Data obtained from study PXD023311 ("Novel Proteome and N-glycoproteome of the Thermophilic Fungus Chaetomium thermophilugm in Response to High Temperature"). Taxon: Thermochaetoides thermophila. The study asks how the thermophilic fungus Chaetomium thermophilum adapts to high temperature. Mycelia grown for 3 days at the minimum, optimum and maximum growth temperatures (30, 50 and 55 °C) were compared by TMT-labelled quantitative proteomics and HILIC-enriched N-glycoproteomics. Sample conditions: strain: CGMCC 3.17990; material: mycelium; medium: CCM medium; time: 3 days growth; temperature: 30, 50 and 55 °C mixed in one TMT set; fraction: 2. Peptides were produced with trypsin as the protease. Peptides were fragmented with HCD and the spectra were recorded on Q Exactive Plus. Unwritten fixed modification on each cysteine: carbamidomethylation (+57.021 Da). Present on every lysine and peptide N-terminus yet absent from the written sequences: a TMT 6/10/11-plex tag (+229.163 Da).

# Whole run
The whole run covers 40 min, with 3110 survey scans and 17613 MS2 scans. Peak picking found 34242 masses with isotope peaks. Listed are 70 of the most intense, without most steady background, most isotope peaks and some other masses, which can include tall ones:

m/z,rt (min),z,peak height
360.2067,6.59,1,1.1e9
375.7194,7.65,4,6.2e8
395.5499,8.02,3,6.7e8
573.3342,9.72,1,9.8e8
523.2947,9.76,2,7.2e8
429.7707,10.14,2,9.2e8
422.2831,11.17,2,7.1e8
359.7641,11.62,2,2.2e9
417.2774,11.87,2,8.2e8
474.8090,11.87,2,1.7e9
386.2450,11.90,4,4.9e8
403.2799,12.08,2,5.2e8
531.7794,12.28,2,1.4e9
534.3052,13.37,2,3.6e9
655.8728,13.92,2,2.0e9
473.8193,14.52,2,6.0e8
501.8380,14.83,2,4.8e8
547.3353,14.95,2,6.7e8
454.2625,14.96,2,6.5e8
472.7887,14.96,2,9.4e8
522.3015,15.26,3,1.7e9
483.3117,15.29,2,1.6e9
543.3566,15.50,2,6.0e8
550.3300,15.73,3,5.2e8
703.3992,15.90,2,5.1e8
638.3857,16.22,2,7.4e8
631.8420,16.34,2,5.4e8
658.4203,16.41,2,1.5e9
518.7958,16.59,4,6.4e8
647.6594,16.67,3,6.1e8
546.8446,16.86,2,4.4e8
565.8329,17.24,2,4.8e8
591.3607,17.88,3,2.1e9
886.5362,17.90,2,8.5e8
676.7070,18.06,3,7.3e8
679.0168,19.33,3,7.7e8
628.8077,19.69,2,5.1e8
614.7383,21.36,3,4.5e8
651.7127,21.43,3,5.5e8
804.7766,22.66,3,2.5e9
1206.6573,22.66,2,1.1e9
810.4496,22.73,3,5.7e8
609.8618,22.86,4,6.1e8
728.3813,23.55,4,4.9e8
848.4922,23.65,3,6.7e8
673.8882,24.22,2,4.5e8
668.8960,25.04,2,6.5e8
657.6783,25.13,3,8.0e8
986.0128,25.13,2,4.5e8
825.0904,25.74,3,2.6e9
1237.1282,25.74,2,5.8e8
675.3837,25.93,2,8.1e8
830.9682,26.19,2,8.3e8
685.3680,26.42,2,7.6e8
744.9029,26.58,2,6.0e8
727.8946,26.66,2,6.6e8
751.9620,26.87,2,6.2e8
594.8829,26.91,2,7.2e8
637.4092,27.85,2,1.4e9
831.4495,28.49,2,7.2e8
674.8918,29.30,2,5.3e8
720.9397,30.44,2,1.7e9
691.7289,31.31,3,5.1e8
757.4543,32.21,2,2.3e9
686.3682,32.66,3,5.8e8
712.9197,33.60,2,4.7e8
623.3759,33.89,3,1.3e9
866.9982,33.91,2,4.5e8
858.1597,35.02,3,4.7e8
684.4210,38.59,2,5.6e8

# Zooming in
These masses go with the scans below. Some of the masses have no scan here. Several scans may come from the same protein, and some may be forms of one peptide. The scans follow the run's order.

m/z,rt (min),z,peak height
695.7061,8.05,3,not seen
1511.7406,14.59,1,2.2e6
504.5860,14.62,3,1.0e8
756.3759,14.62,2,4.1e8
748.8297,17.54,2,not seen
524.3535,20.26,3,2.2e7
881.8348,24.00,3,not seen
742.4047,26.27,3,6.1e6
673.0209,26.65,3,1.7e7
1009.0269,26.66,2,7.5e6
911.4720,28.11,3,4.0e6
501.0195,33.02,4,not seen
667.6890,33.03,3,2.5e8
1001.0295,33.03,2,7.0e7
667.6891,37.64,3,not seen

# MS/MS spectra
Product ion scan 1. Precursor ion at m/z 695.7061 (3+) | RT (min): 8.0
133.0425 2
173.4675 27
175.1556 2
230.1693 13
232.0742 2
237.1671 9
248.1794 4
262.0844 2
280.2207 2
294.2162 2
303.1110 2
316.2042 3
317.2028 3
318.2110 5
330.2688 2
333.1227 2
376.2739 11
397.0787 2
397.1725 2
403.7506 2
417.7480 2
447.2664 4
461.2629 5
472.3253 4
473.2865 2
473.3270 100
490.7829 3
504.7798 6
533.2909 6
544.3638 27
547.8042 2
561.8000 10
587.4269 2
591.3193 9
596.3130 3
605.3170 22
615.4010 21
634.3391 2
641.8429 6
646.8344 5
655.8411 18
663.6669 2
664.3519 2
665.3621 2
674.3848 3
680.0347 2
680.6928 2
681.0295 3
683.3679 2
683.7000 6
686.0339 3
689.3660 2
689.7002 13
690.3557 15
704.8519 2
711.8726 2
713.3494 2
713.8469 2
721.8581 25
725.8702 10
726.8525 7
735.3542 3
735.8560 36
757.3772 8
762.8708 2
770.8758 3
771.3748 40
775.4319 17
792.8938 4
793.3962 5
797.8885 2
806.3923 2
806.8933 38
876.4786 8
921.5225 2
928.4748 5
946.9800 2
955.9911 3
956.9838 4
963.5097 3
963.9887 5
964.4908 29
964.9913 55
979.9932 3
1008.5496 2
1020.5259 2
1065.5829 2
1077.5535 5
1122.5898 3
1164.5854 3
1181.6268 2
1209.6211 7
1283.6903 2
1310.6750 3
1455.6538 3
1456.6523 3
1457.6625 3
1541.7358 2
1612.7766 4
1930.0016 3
Ranking:
- KCSSSGGSTCAAPK [99%]
Ions assigned:
376.2739,y1
473.3270,y2
237.1671,y2 2+
544.3638,y3
615.4010,y4
775.4319,y5
876.4786,y6
963.5097,y7
1020.5259,y8
1077.5535,y9
1164.5854,y10
587.4269,b1
294.2162,b1 2+
417.7480,b3 2+
921.5225,b4
461.2629,b4 2+
1008.5496,b5
504.7798,b5 2+
1065.5829,b6
533.2909,b6 2+
1122.5898,b7
561.8000,b7 2+
1209.6211,b8
605.3170,b8 2+
1310.6750,b9
655.8411,b9 2+
735.8560,b10 2+
1541.7358,b11
771.3748,b11 2+
1612.7766,b12
806.8933,b12 2+
596.3130,b8-H2O 2+
646.8344,b9-H2O 2+
726.8525,b10-H2O 2+
797.8885,b12-H2O 2+
1181.6268,a8
689.7002,prec-H2O 3+
232.0742,int. CA
262.0844,int. TC
303.1110,int. CAA
333.1227,int. TCA
133.0425,immonium C(cam)
230.1693,tag ion

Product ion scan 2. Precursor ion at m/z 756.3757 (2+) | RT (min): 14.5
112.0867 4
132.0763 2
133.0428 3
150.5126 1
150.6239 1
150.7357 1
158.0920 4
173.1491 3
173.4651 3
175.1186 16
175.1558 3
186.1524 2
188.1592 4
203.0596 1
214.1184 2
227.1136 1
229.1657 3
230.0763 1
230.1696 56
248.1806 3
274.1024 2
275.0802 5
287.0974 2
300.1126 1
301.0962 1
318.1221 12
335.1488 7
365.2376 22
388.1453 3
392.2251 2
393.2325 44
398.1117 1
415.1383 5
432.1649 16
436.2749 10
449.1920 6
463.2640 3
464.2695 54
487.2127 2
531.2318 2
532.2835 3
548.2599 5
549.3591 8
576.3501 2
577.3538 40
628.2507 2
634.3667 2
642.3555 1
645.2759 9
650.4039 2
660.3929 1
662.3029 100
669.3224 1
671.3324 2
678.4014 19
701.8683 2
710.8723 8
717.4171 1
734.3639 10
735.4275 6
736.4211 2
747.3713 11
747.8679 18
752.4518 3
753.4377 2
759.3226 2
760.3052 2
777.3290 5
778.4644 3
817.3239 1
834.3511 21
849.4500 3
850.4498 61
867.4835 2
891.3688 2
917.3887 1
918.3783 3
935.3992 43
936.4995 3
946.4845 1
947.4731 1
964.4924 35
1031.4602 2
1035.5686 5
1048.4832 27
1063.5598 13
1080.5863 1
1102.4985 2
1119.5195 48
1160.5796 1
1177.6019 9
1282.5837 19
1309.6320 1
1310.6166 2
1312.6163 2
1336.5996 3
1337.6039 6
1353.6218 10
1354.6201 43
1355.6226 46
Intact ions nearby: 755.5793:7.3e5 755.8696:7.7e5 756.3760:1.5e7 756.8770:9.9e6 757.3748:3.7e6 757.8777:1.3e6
Ranking:
- YAITGDNVNCR [99%]
Ions assigned:
175.1186,y1
335.1488,y2
449.1920,y3
548.2599,y4
662.3029,y5
777.3290,y6
834.3511,y7
935.3992,y8
1048.4832,y9
1119.5195,y10
393.2325,b1
464.2695,b2
577.3538,b3
678.4014,b4
735.4275,b5
850.4498,b6
964.4924,b7
1063.5598,b8
1177.6019,b9
158.0920,y1-NH3
318.1221,y2-NH3
432.1649,y3-NH3
531.2318,y4-NH3
645.2759,y5-NH3
759.3226,y6-H2O
760.3052,y6-NH3
817.3239,y7-NH3
917.3887,y8-H2O
918.3783,y8-NH3
1031.4602,y9-NH3
1102.4985,y10-NH3
660.3929,b4-H2O
717.4171,b5-H2O
946.4845,b7-H2O
947.4731,b7-NH3
1160.5796,b9-NH3
365.2376,a1
436.2749,a2
549.3591,a3
650.4039,a4
936.4995,a7
1035.5686,a8
747.3713,prec-H2O 2+
747.8679,prec-NH3 2+
214.1184,int. NV
230.0763,int. DN
274.1024,int. TGD
275.0802,int. NC
287.0974,int. GDN
388.1453,int. TGDN
112.0867,immonium R-NH3
133.0428,immonium C(cam)
230.1696,tag ion

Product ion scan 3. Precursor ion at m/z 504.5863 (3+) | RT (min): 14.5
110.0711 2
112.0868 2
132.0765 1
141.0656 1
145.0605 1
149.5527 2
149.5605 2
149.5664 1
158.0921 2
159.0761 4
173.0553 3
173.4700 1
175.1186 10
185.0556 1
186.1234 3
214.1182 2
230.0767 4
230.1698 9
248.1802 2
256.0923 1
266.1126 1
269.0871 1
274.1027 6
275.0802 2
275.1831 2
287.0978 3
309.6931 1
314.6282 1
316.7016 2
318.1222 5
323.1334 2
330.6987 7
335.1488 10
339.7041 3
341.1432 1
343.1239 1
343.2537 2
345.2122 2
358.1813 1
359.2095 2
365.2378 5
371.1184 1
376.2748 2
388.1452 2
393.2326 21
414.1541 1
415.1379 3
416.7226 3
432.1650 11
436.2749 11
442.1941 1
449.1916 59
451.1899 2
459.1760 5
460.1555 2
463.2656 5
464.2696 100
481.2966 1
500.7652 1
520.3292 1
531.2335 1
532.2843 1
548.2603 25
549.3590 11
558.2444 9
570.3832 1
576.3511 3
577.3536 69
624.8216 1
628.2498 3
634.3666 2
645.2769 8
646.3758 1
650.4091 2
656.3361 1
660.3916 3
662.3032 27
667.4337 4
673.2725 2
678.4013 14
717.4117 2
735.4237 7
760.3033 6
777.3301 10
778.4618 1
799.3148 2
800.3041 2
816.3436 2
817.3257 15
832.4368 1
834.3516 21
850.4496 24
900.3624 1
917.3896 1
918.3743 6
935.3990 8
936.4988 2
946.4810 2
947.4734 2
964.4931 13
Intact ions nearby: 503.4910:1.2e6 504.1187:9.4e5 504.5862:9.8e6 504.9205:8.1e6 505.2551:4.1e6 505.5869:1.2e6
The same neutral mass as scan 2, at another charge and at about the same time. Shared peaks include that scan's y1, y2, y3, y4, y5, y6, y7 and y8.
Ranking:
- YAITGDNVNCR [99%]
Ions assigned:
175.1186,y1
335.1488,y2
449.1916,y3
548.2603,y4
662.3032,y5
777.3301,y6
834.3516,y7
935.3990,y8
393.2326,b1
464.2696,b2
577.3536,b3
678.4013,b4
735.4237,b5
850.4496,b6
964.4931,b7
158.0921,y1-NH3
318.1222,y2-NH3
432.1650,y3-NH3
531.2335,y4-NH3
645.2769,y5-NH3
760.3033,y6-NH3
816.3436,y7-H2O
817.3257,y7-NH3
917.3896,y8-H2O
918.3743,y8-NH3
660.3916,b4-H2O
717.4117,b5-H2O
832.4368,b6-H2O
946.4810,b7-H2O
947.4734,b7-NH3
365.2378,a1
436.2749,a2
549.3590,a3
650.4091,a4
936.4988,a7
141.0656,int. TG-H2O
145.0605,int. GD-CO
159.0761,int. TG
173.0553,int. GD
186.1234,int. NV-CO
214.1182,int. NV
230.0767,int. DN
256.0923,int. TGD-H2O
274.1027,int. TGD
275.0802,int. NC
287.0978,int. GDN
388.1452,int. TGDN
112.0868,immonium R-NH3
230.1698,tag ion

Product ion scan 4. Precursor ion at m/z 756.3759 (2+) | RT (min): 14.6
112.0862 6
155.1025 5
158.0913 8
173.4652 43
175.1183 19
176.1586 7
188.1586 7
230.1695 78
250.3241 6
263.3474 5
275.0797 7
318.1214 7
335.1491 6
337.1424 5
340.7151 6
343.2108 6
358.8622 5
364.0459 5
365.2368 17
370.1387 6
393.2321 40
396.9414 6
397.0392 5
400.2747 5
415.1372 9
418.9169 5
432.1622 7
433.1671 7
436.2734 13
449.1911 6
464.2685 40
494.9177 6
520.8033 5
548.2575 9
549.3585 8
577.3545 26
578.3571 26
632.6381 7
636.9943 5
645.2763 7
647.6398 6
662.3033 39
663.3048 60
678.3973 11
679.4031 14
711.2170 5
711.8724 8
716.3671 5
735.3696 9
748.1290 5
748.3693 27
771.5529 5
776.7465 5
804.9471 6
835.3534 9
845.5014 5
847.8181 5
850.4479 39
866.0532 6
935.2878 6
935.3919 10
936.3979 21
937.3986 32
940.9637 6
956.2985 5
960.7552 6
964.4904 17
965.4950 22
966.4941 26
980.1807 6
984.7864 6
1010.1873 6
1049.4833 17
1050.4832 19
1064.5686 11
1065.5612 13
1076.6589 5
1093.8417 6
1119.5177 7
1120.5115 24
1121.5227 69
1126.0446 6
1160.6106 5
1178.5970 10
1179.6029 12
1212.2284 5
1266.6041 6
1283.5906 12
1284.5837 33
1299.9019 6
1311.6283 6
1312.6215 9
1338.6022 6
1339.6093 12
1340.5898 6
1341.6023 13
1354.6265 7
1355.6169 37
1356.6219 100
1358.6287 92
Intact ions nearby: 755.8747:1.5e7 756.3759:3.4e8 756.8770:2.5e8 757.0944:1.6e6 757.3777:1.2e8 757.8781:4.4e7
The same neutral mass as scan 3, in a different charge state and at about the same time. The peaks in common include that scan's b6, b7, y1, y2, y3, y4, y5 and y8.
Ranking:
- YAITGDNVNCR [99%]
Ions assigned:
175.1183,y1
335.1491,y2
449.1911,y3
548.2575,y4
662.3033,y5
935.3919,y8
1119.5177,y10
393.2321,b1
464.2685,b2
577.3545,b3
678.3973,b4
850.4479,b6
964.4904,b7
158.0913,y1-NH3
318.1214,y2-NH3
432.1622,y3-NH3
645.2763,y5-NH3
365.2368,a1
436.2734,a2
549.3585,a3
112.0862,immonium R-NH3
230.1695,tag ion

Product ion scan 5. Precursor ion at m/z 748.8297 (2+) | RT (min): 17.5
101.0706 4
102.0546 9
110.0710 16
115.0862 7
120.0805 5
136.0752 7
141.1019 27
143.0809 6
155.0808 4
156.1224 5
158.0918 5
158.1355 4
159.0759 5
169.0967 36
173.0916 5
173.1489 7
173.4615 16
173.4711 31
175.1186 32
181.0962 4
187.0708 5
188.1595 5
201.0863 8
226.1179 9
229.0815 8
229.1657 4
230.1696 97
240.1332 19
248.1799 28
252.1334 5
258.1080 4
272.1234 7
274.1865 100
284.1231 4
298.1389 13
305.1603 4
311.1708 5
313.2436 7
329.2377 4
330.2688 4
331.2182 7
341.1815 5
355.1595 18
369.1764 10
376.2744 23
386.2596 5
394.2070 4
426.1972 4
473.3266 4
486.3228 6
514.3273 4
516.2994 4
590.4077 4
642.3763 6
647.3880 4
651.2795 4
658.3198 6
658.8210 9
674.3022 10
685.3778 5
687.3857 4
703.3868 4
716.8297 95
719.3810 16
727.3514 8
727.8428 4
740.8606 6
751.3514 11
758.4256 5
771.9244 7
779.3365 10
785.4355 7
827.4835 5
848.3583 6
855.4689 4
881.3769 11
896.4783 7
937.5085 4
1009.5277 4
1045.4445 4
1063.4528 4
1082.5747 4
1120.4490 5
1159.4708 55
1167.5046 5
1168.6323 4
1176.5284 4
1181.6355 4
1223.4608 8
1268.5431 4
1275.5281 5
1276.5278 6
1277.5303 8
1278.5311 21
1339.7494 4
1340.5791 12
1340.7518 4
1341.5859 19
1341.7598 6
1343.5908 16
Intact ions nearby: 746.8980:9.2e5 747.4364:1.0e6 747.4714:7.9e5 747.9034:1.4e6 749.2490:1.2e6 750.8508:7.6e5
Ranking: no peptide assigned

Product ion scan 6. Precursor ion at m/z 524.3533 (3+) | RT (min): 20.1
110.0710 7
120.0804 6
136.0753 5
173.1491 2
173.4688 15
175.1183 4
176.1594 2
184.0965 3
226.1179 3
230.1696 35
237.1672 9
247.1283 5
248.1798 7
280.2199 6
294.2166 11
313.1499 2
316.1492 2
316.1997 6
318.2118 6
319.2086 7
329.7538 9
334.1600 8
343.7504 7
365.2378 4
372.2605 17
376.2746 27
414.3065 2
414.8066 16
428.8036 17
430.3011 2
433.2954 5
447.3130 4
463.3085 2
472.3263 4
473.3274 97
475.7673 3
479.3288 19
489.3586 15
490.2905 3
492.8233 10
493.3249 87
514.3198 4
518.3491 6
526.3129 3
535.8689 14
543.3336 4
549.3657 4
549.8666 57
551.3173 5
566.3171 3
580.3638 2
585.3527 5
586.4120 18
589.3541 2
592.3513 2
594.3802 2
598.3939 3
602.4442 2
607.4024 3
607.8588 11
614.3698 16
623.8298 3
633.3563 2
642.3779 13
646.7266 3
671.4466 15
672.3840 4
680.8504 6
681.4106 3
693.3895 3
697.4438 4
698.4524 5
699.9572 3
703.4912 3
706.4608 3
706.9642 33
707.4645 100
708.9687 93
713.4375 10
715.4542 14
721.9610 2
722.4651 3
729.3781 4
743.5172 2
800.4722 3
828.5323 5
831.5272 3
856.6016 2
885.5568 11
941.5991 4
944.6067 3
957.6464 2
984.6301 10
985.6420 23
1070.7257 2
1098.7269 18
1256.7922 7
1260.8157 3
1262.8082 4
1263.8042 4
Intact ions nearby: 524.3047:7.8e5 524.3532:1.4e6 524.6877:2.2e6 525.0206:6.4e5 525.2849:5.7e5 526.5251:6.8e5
Ranking:
- KVGLELPK [99%]
Ions assigned:
376.2746,y1
473.3274,y2
237.1672,y2 2+
586.4120,y3
715.4542,y4
828.5323,y5
885.5568,y6
984.6301,y7
294.2166,b1 2+
343.7504,b2 2+
743.5172,b3
372.2605,b3 2+
856.6016,b4
428.8036,b4 2+
985.6420,b5
493.3249,b5 2+
1098.7269,b6
549.8666,b6 2+
598.3939,b7 2+
697.4438,y4-H2O
957.6464,a5
1070.7257,a6
518.3491,prec-H2O 3+
230.1696,tag ion
Likely interfering peptide: AGVGAGPQTLIK (3+), giving y2 489.3586, b4 514.3198, b5 585.3527, y3 602.4442, b6 642.3779, y4 703.4912

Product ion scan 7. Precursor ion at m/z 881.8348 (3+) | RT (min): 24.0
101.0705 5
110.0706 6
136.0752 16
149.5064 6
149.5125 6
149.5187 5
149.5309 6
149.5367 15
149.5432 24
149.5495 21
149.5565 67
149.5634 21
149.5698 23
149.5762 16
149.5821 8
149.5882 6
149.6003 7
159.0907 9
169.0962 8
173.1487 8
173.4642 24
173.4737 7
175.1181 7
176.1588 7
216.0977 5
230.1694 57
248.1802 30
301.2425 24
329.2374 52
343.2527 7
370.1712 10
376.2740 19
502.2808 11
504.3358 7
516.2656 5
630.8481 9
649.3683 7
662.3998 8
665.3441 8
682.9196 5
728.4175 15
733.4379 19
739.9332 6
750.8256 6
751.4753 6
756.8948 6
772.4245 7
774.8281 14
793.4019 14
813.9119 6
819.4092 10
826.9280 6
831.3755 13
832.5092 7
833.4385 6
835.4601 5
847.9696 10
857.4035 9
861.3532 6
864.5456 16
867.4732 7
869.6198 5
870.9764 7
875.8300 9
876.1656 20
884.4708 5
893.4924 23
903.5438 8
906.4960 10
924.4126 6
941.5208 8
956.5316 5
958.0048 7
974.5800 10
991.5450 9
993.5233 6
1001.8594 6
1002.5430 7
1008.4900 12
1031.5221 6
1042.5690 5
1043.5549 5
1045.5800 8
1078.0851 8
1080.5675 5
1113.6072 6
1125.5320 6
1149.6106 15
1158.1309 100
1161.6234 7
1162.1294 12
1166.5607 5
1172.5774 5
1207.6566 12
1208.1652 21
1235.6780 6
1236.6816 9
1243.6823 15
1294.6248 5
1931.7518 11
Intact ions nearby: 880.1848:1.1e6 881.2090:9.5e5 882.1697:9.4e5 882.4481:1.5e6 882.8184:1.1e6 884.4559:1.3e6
Ranking: not identified
Seems to contain ions of: SGAGYQSQGTQSFNAPGSQPAATTSVTDDLKPFGESK (5+), giving y1 376.2740, b4 502.2808, y4 649.3683, b5 665.3441, b6 793.4019, y6 893.4924, b8 1008.4900, b10 1166.5607, b11 1294.6248

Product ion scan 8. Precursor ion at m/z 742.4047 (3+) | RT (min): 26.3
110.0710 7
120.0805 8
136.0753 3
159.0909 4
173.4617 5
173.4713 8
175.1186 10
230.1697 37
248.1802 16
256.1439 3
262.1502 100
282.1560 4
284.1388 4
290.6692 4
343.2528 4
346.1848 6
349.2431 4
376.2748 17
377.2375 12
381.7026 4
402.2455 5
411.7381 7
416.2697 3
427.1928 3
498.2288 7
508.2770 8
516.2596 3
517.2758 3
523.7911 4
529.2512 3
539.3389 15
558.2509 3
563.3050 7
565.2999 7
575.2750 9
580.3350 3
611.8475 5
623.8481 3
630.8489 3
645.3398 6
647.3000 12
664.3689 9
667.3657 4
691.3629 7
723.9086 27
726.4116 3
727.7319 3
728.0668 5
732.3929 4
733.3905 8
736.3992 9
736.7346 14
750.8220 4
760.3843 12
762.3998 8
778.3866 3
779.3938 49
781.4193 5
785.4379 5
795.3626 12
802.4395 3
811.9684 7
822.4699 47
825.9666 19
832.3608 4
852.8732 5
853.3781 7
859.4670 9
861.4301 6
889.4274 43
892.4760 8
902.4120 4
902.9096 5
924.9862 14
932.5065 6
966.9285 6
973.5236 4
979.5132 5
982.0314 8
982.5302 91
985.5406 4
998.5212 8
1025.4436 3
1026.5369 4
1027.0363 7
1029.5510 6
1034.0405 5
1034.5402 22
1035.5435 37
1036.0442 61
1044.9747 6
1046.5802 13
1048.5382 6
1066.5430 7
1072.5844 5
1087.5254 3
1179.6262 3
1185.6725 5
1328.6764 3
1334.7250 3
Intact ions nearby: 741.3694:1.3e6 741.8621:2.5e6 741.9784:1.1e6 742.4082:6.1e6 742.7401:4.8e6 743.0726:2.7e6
Ranking:
- FMGVDISSIGGKPTDSR [99%]
Ions assigned:
175.1186,y1
262.1502,y2
575.2750,y5
1046.5802,y8
523.7911,y8 2+
580.3350,y9 2+
623.8481,y10 2+
667.3657,y11 2+
723.9086,y12 2+
781.4193,y13 2+
859.4670,y15 2+
924.9862,y16 2+
377.2375,b1
508.2770,b2
565.2999,b3
664.3689,b4
779.3938,b5
892.4760,b6
979.5132,b7
1066.5430,b8
1179.6262,b9
825.9666,b12 2+
982.5302,b15 2+
558.2509,y5-NH3
1029.5510,y8-NH3
1048.5382,b8-H2O
973.5236,b15-H2O 2+
349.2431,a1
736.3992,prec-H2O 3+
736.7346,prec-NH3 3+
120.0805,immonium F
230.1697,tag ion

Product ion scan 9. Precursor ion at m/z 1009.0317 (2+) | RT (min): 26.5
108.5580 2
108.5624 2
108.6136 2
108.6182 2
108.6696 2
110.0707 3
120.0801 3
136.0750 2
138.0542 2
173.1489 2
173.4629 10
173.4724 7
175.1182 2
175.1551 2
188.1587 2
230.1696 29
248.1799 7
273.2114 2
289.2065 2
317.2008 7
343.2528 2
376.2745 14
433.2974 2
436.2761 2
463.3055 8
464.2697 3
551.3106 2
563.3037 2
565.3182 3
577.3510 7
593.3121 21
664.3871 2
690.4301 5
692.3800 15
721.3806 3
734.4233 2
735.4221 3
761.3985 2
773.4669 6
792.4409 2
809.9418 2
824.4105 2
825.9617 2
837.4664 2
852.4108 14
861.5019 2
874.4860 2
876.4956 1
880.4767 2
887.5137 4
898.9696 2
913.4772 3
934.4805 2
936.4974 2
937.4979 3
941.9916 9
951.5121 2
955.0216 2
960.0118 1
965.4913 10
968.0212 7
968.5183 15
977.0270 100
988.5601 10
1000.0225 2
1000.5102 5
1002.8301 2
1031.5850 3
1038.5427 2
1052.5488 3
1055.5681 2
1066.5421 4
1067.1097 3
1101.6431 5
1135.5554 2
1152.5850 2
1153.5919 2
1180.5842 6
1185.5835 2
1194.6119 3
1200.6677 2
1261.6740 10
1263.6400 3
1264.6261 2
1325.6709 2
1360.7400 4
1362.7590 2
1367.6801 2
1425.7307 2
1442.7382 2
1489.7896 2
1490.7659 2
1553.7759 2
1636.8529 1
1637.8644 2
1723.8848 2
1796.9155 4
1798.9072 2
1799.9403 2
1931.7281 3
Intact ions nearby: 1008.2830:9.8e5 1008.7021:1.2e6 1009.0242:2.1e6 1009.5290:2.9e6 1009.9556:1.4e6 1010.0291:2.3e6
Ranking:
- SFEVCITNM[Oxidation]LNSK [99%]
Ions assigned:
376.2745,y1
463.3055,y2
577.3510,y3
690.4301,y4
837.4664,y5
951.5121,y6
1052.5488,y7
1325.6709,y9
1553.7759,y11
317.2008,b1
464.2697,b2
593.3121,b3
692.3800,b4
852.4108,b5
965.4913,b6
1066.5421,b7
1180.5842,b8
773.4669,y5-CH4SO
887.5137,y6-CH4SO
934.4805,y6-NH3
988.5601,y7-CH4SO
1101.6431,y8-CH4SO
1261.6740,y9-CH4SO
1360.7400,y10-CH4SO
1489.7896,y11-CH4SO
1636.8529,y12-CH4SO
289.2065,a1
436.2761,a2
565.3182,a3
664.3871,a4
824.4105,a5
937.4979,a6
1038.5427,a7
1152.5850,a8
977.0270,prec-CH4SO 2+
1000.0225,prec-H2O 2+
1000.5102,prec-NH3 2+
120.0801,immonium F
230.1696,tag ion
1153.5919,a8 isotope
1637.8644,y12-CH4SO isotope

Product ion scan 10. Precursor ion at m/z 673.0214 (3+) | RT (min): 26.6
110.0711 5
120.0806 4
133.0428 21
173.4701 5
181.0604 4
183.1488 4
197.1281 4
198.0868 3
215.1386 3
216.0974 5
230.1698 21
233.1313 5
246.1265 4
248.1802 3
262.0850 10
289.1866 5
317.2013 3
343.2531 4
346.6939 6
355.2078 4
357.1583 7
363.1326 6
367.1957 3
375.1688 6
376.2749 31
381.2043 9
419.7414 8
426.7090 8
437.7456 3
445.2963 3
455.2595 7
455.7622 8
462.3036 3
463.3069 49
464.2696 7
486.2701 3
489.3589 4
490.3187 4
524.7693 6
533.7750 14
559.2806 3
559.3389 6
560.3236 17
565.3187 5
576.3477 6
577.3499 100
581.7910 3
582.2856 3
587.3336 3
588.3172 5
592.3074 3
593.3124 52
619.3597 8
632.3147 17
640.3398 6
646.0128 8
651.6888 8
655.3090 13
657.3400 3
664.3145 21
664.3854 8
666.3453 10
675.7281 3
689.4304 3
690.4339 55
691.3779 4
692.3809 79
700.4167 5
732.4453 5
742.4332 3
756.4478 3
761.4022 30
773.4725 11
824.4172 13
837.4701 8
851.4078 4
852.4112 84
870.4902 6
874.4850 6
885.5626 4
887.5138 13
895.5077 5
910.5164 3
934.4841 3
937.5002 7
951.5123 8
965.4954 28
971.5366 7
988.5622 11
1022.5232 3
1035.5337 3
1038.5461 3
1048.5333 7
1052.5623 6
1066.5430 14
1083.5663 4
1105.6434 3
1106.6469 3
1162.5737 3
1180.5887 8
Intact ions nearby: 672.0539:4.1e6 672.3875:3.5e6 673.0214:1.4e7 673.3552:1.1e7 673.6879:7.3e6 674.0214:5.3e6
Same neutral mass as scan 9, in a different charge state and at about the same time. The peaks in common include that scan's b8, y1, y2, y3, y4, y5, y6 and y7.
Ranking:
- SFEVCITNM[Oxidation]LNSK [99%]
Ions assigned:
376.2749,y1
463.3069,y2
577.3499,y3
690.4339,y4
837.4701,y5
951.5123,y6
1052.5623,y7
317.2013,b1
464.2696,b2
593.3124,b3
692.3809,b4
852.4112,b5
965.4954,b6
1066.5430,b7
1180.5887,b8
445.2963,y2-H2O
559.3389,y3-H2O
560.3236,y3-NH3
773.4725,y5-CH4SO
887.5138,y6-CH4SO
934.4841,y6-NH3
988.5622,y7-CH4SO
1035.5337,y7-NH3
1048.5333,b7-H2O
1162.5737,b8-H2O
565.3187,a3
664.3854,a4
824.4172,a5
937.5002,a6
1038.5461,a7
651.6888,prec-CH4SO 3+
197.1281,int. IT-H2O
198.0868,int. TN-H2O
215.1386,int. IT
216.0974,int. TN
262.0850,int. NM[Oxidation]
357.1583,int. CIT-H2O
363.1326,int. TNM[Oxidation]
375.1688,int. CIT
120.0806,immonium F
133.0428,immonium C(cam)
230.1698,tag ion
Likely interfering peptide: IPHFNAPIYLENK (3+), giving y2 490.3187, y3 619.3597, y4 732.4453, y5 895.5077, y7 1105.6434

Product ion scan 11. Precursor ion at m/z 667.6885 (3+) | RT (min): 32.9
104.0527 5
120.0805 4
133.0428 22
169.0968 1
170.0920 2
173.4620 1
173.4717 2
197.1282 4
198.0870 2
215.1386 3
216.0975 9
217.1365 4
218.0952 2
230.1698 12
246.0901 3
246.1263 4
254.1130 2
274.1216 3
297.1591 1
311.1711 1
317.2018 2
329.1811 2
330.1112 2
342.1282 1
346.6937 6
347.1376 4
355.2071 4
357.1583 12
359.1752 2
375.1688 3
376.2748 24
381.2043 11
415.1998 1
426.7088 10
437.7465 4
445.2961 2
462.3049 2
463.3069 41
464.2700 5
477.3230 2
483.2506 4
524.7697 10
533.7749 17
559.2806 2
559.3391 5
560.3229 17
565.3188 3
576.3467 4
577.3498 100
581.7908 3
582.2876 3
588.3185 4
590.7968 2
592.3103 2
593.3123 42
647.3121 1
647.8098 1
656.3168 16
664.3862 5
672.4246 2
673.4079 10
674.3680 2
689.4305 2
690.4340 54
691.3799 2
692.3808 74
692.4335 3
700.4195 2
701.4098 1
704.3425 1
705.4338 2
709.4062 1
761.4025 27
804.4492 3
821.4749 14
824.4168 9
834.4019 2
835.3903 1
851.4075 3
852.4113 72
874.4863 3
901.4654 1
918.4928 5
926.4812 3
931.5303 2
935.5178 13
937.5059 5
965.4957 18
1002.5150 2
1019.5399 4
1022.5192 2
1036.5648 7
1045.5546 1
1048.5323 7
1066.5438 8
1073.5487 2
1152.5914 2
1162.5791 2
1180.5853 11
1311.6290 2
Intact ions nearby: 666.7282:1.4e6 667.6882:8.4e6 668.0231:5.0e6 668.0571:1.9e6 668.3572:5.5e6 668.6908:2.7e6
Compared with scan 10, the neutral mass is about 16.00 Da lighter. The peaks in common include scan 10's b5, b6, b7, b8, y1, y2, y3 and y4. Shifted by that mass: that scan's y5 to 821.4749, y6 to 935.5178, y7 to 1036.5648.
Ranking:
- SFEVCITNMLNSK [99%]
Ions assigned:
376.2748,y1
463.3069,y2
577.3498,y3
690.4340,y4
821.4749,y5
935.5178,y6
1036.5648,y7
317.2018,b1
464.2700,b2
593.3123,b3
692.3808,b4
852.4113,b5
965.4957,b6
1066.5438,b7
1180.5853,b8
1311.6290,b9
445.2961,y2-H2O
559.3391,y3-H2O
560.3229,y3-NH3
672.4246,y4-H2O
673.4079,y4-NH3
804.4492,y5-NH3
918.4928,y6-NH3
1019.5399,y7-NH3
674.3680,b4-H2O
834.4019,b5-H2O
1048.5323,b7-H2O
1162.5791,b8-H2O
565.3188,a3
664.3862,a4
824.4168,a5
937.5059,a6
1152.5914,a8
197.1282,int. IT-H2O
198.0870,int. TN-H2O
215.1386,int. IT
216.0975,int. TN
218.0952,int. NM-CO
246.0901,int. NM
246.1263,int. CI-CO
274.1216,int. CI
311.1711,int. ITN-H2O
329.1811,int. ITN
347.1376,int. TNM
357.1583,int. CIT-H2O
359.1752,int. NML
375.1688,int. CIT
104.0527,immonium M
120.0805,immonium F
133.0428,immonium C(cam)
230.1698,tag ion

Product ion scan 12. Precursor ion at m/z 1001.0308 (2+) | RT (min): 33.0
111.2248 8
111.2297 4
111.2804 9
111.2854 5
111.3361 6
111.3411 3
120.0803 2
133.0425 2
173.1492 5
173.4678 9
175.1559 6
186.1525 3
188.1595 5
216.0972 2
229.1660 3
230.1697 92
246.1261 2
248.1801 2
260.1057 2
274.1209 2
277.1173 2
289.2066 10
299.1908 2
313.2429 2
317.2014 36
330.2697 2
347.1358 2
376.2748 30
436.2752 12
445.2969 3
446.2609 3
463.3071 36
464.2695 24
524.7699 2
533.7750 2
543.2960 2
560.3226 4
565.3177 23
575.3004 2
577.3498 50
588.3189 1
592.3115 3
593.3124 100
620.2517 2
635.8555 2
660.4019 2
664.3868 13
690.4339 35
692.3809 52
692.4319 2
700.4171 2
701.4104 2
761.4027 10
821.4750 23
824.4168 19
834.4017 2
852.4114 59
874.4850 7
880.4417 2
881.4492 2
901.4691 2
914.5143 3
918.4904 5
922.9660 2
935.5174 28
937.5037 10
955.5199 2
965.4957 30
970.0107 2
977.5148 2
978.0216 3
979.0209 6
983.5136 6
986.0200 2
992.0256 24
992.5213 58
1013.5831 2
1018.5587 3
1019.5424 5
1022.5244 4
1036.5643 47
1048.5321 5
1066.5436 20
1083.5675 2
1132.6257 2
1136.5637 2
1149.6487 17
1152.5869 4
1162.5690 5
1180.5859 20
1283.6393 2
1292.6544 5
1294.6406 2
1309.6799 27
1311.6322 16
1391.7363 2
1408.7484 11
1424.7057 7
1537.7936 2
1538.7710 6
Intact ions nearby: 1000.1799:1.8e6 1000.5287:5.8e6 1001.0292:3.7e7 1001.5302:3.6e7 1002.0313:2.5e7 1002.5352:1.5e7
Same neutral mass as scan 11, at another charge and at about the same time. The peaks in common include that scan's b9, y1, y2, y3, y4, y5, y6 and y7.
Ranking:
- SFEVCITNMLNSK [99%]
Ions assigned:
376.2748,y1
463.3071,y2
577.3498,y3
690.4339,y4
821.4750,y5
935.5174,y6
1036.5643,y7
1149.6487,y8
1309.6799,y9
1408.7484,y10
1537.7936,y11
317.2014,b1
464.2695,b2
593.3124,b3
692.3809,b4
852.4114,b5
965.4957,b6
1066.5436,b7
1180.5859,b8
1311.6322,b9
1424.7057,b10
445.2969,y2-H2O
560.3226,y3-NH3
918.4904,y6-NH3
1018.5587,y7-H2O
1019.5424,y7-NH3
1132.6257,y8-NH3
1292.6544,y9-NH3
446.2609,b2-H2O
575.3004,b3-H2O
834.4017,b5-H2O
1048.5321,b7-H2O
1162.5690,b8-H2O
289.2066,a1
436.2752,a2
565.3177,a3
664.3868,a4
824.4168,a5
937.5037,a6
1152.5869,a8
1283.6393,a9
992.0256,prec-H2O 2+
992.5213,prec-NH3 2+
216.0972,int. TN
246.1261,int. CI-CO
260.1057,int. VC
274.1209,int. CI
277.1173,int. FE
347.1358,int. TNM
120.0803,immonium F
133.0425,immonium C(cam)
230.1697,tag ion

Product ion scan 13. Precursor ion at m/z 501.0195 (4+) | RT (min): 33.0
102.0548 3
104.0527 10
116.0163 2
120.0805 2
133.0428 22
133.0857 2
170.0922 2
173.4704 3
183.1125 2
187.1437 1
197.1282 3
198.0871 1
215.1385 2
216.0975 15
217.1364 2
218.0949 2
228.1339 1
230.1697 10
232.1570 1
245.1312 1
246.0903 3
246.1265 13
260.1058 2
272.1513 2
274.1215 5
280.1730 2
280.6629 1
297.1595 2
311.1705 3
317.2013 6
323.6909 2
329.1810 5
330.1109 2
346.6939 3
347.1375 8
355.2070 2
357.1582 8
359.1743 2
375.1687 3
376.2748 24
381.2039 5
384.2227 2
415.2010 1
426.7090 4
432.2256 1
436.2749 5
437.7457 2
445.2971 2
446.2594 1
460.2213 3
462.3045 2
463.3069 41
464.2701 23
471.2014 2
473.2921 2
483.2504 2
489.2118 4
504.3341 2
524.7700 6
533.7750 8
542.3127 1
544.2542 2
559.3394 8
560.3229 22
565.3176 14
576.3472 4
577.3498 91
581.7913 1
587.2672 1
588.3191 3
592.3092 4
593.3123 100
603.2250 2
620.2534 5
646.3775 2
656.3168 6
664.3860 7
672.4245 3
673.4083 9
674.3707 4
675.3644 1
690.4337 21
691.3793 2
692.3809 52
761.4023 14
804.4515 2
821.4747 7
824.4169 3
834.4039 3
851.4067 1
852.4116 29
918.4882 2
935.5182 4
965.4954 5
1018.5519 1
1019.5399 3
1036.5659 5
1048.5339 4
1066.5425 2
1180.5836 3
The same neutral mass as scan 12, at another charge and at about the same time. Shared peaks include scan 12's b8, y1, y2, y3, y4, y5, y6 and y7.
Ranking:
- SFEVCITNMLNSK [99%]
Ions assigned:
376.2748,y1
463.3069,y2
232.1570,y2 2+
577.3498,y3
690.4337,y4
821.4747,y5
935.5182,y6
1036.5659,y7
317.2013,b1
464.2701,b2
593.3123,b3
692.3809,b4
852.4116,b5
965.4954,b6
1066.5425,b7
1180.5836,b8
445.2971,y2-H2O
559.3394,y3-H2O
560.3229,y3-NH3
280.1730,y3-H2O 2+
280.6629,y3-NH3 2+
672.4245,y4-H2O
673.4083,y4-NH3
804.4515,y5-NH3
918.4882,y6-NH3
1018.5519,y7-H2O
1019.5399,y7-NH3
446.2594,b2-H2O
674.3707,b4-H2O
834.4039,b5-H2O
1048.5339,b7-H2O
436.2749,a2
565.3176,a3
664.3860,a4
824.4169,a5
187.1437,int. IT-CO
197.1282,int. IT-H2O
198.0871,int. TN-H2O
215.1385,int. IT
216.0975,int. TN
217.1364,int. ML-CO
218.0949,int. NM-CO
228.1339,int. LN
245.1312,int. ML
246.0903,int. NM
246.1265,int. CI-CO
260.1058,int. VC
274.1215,int. CI
311.1705,int. ITN-H2O
329.1810,int. ITN
347.1375,int. TNM
357.1582,int. CIT-H2O
359.1743,int. NML
375.1687,int. CIT
460.2213,int. ITNM
489.2118,int. CITN
102.0548,immonium E
104.0527,immonium M
120.0805,immonium F
133.0428,immonium C(cam)
230.1697,tag ion

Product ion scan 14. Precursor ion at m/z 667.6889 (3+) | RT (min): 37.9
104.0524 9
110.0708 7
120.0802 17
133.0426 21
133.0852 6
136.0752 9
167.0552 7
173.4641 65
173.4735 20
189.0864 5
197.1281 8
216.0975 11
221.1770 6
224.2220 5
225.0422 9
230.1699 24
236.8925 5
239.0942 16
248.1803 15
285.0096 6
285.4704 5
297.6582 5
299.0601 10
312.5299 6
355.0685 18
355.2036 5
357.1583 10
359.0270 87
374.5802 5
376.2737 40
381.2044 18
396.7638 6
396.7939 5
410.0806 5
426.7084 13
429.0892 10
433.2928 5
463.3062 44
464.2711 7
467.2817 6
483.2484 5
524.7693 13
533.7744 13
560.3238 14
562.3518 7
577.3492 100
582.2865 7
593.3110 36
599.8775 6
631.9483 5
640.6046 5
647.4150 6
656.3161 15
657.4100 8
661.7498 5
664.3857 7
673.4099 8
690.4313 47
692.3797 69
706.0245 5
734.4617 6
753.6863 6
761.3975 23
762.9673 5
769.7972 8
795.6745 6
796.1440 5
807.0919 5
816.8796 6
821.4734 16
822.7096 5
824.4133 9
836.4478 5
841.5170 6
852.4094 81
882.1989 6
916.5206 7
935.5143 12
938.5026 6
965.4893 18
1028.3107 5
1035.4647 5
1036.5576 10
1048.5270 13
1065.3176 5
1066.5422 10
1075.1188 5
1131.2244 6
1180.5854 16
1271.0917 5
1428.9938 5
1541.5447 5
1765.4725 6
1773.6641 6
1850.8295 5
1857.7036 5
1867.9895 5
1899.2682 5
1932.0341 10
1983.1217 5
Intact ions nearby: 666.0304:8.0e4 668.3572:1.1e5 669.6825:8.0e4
The same precursor as scan 11, but 5 min later. The peaks in common include that scan's b8, y1, y2, y3, y4, y5, y6 and y7.
Ranking:
- SFEVCITNMLNSK [99%]
Ions assigned:
376.2737,y1
463.3062,y2
577.3492,y3
690.4313,y4
821.4734,y5
935.5143,y6
1036.5576,y7
464.2711,b2
593.3110,b3
692.3797,b4
852.4094,b5
965.4893,b6
1066.5422,b7
1180.5854,b8
560.3238,y3-NH3
673.4099,y4-NH3
1048.5270,b7-H2O
664.3857,a4
824.4133,a5
216.0975,int. TN
104.0524,immonium M
120.0802,immonium F
133.0426,immonium C(cam)
230.1699,tag ion

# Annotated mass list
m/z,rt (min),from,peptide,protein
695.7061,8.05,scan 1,KCSSSGGSTCAAPK,SH3b domain-containing protein (G0RZV2)
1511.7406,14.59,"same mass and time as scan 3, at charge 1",YAITGDNVNCR,SH3b domain-containing protein (G0RZV2)
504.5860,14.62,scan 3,YAITGDNVNCR,SH3b domain-containing protein (G0RZV2)
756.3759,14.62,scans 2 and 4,YAITGDNVNCR,SH3b domain-containing protein (G0RZV2)
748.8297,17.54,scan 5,unknown,-
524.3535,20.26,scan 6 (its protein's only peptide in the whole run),KVGLELPK,Uncharacterized protein (G0S8W0) (rests on one peptide)
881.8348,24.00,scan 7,unknown,-
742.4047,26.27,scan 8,FMGVDISSIGGKPTDSR,Carboxypeptidase (G0SEC5)
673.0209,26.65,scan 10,SFEVCITNM[Oxidation]LNSK,SH3b domain-containing protein (G0RZV2)
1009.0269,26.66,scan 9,SFEVCITNM[Oxidation]LNSK,SH3b domain-containing protein (G0RZV2)
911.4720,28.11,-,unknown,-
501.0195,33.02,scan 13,SFEVCITNMLNSK,SH3b domain-containing protein (G0RZV2)
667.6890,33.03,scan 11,SFEVCITNMLNSK,SH3b domain-containing protein (G0RZV2)
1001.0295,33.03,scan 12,SFEVCITNMLNSK,SH3b domain-containing protein (G0RZV2)
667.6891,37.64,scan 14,SFEVCITNMLNSK,SH3b domain-containing protein (G0RZV2)

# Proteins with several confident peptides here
- Scans 1, 2, 3, 4, 9, 10, 11, 12, 13 and 14: 3 peptides of SH3b domain-containing protein (CTHT_0004310, G0RZV2, Chaetomium thermophilum). These scans cover residues 19-29, 90-103 and 167-179 of its 263 residues.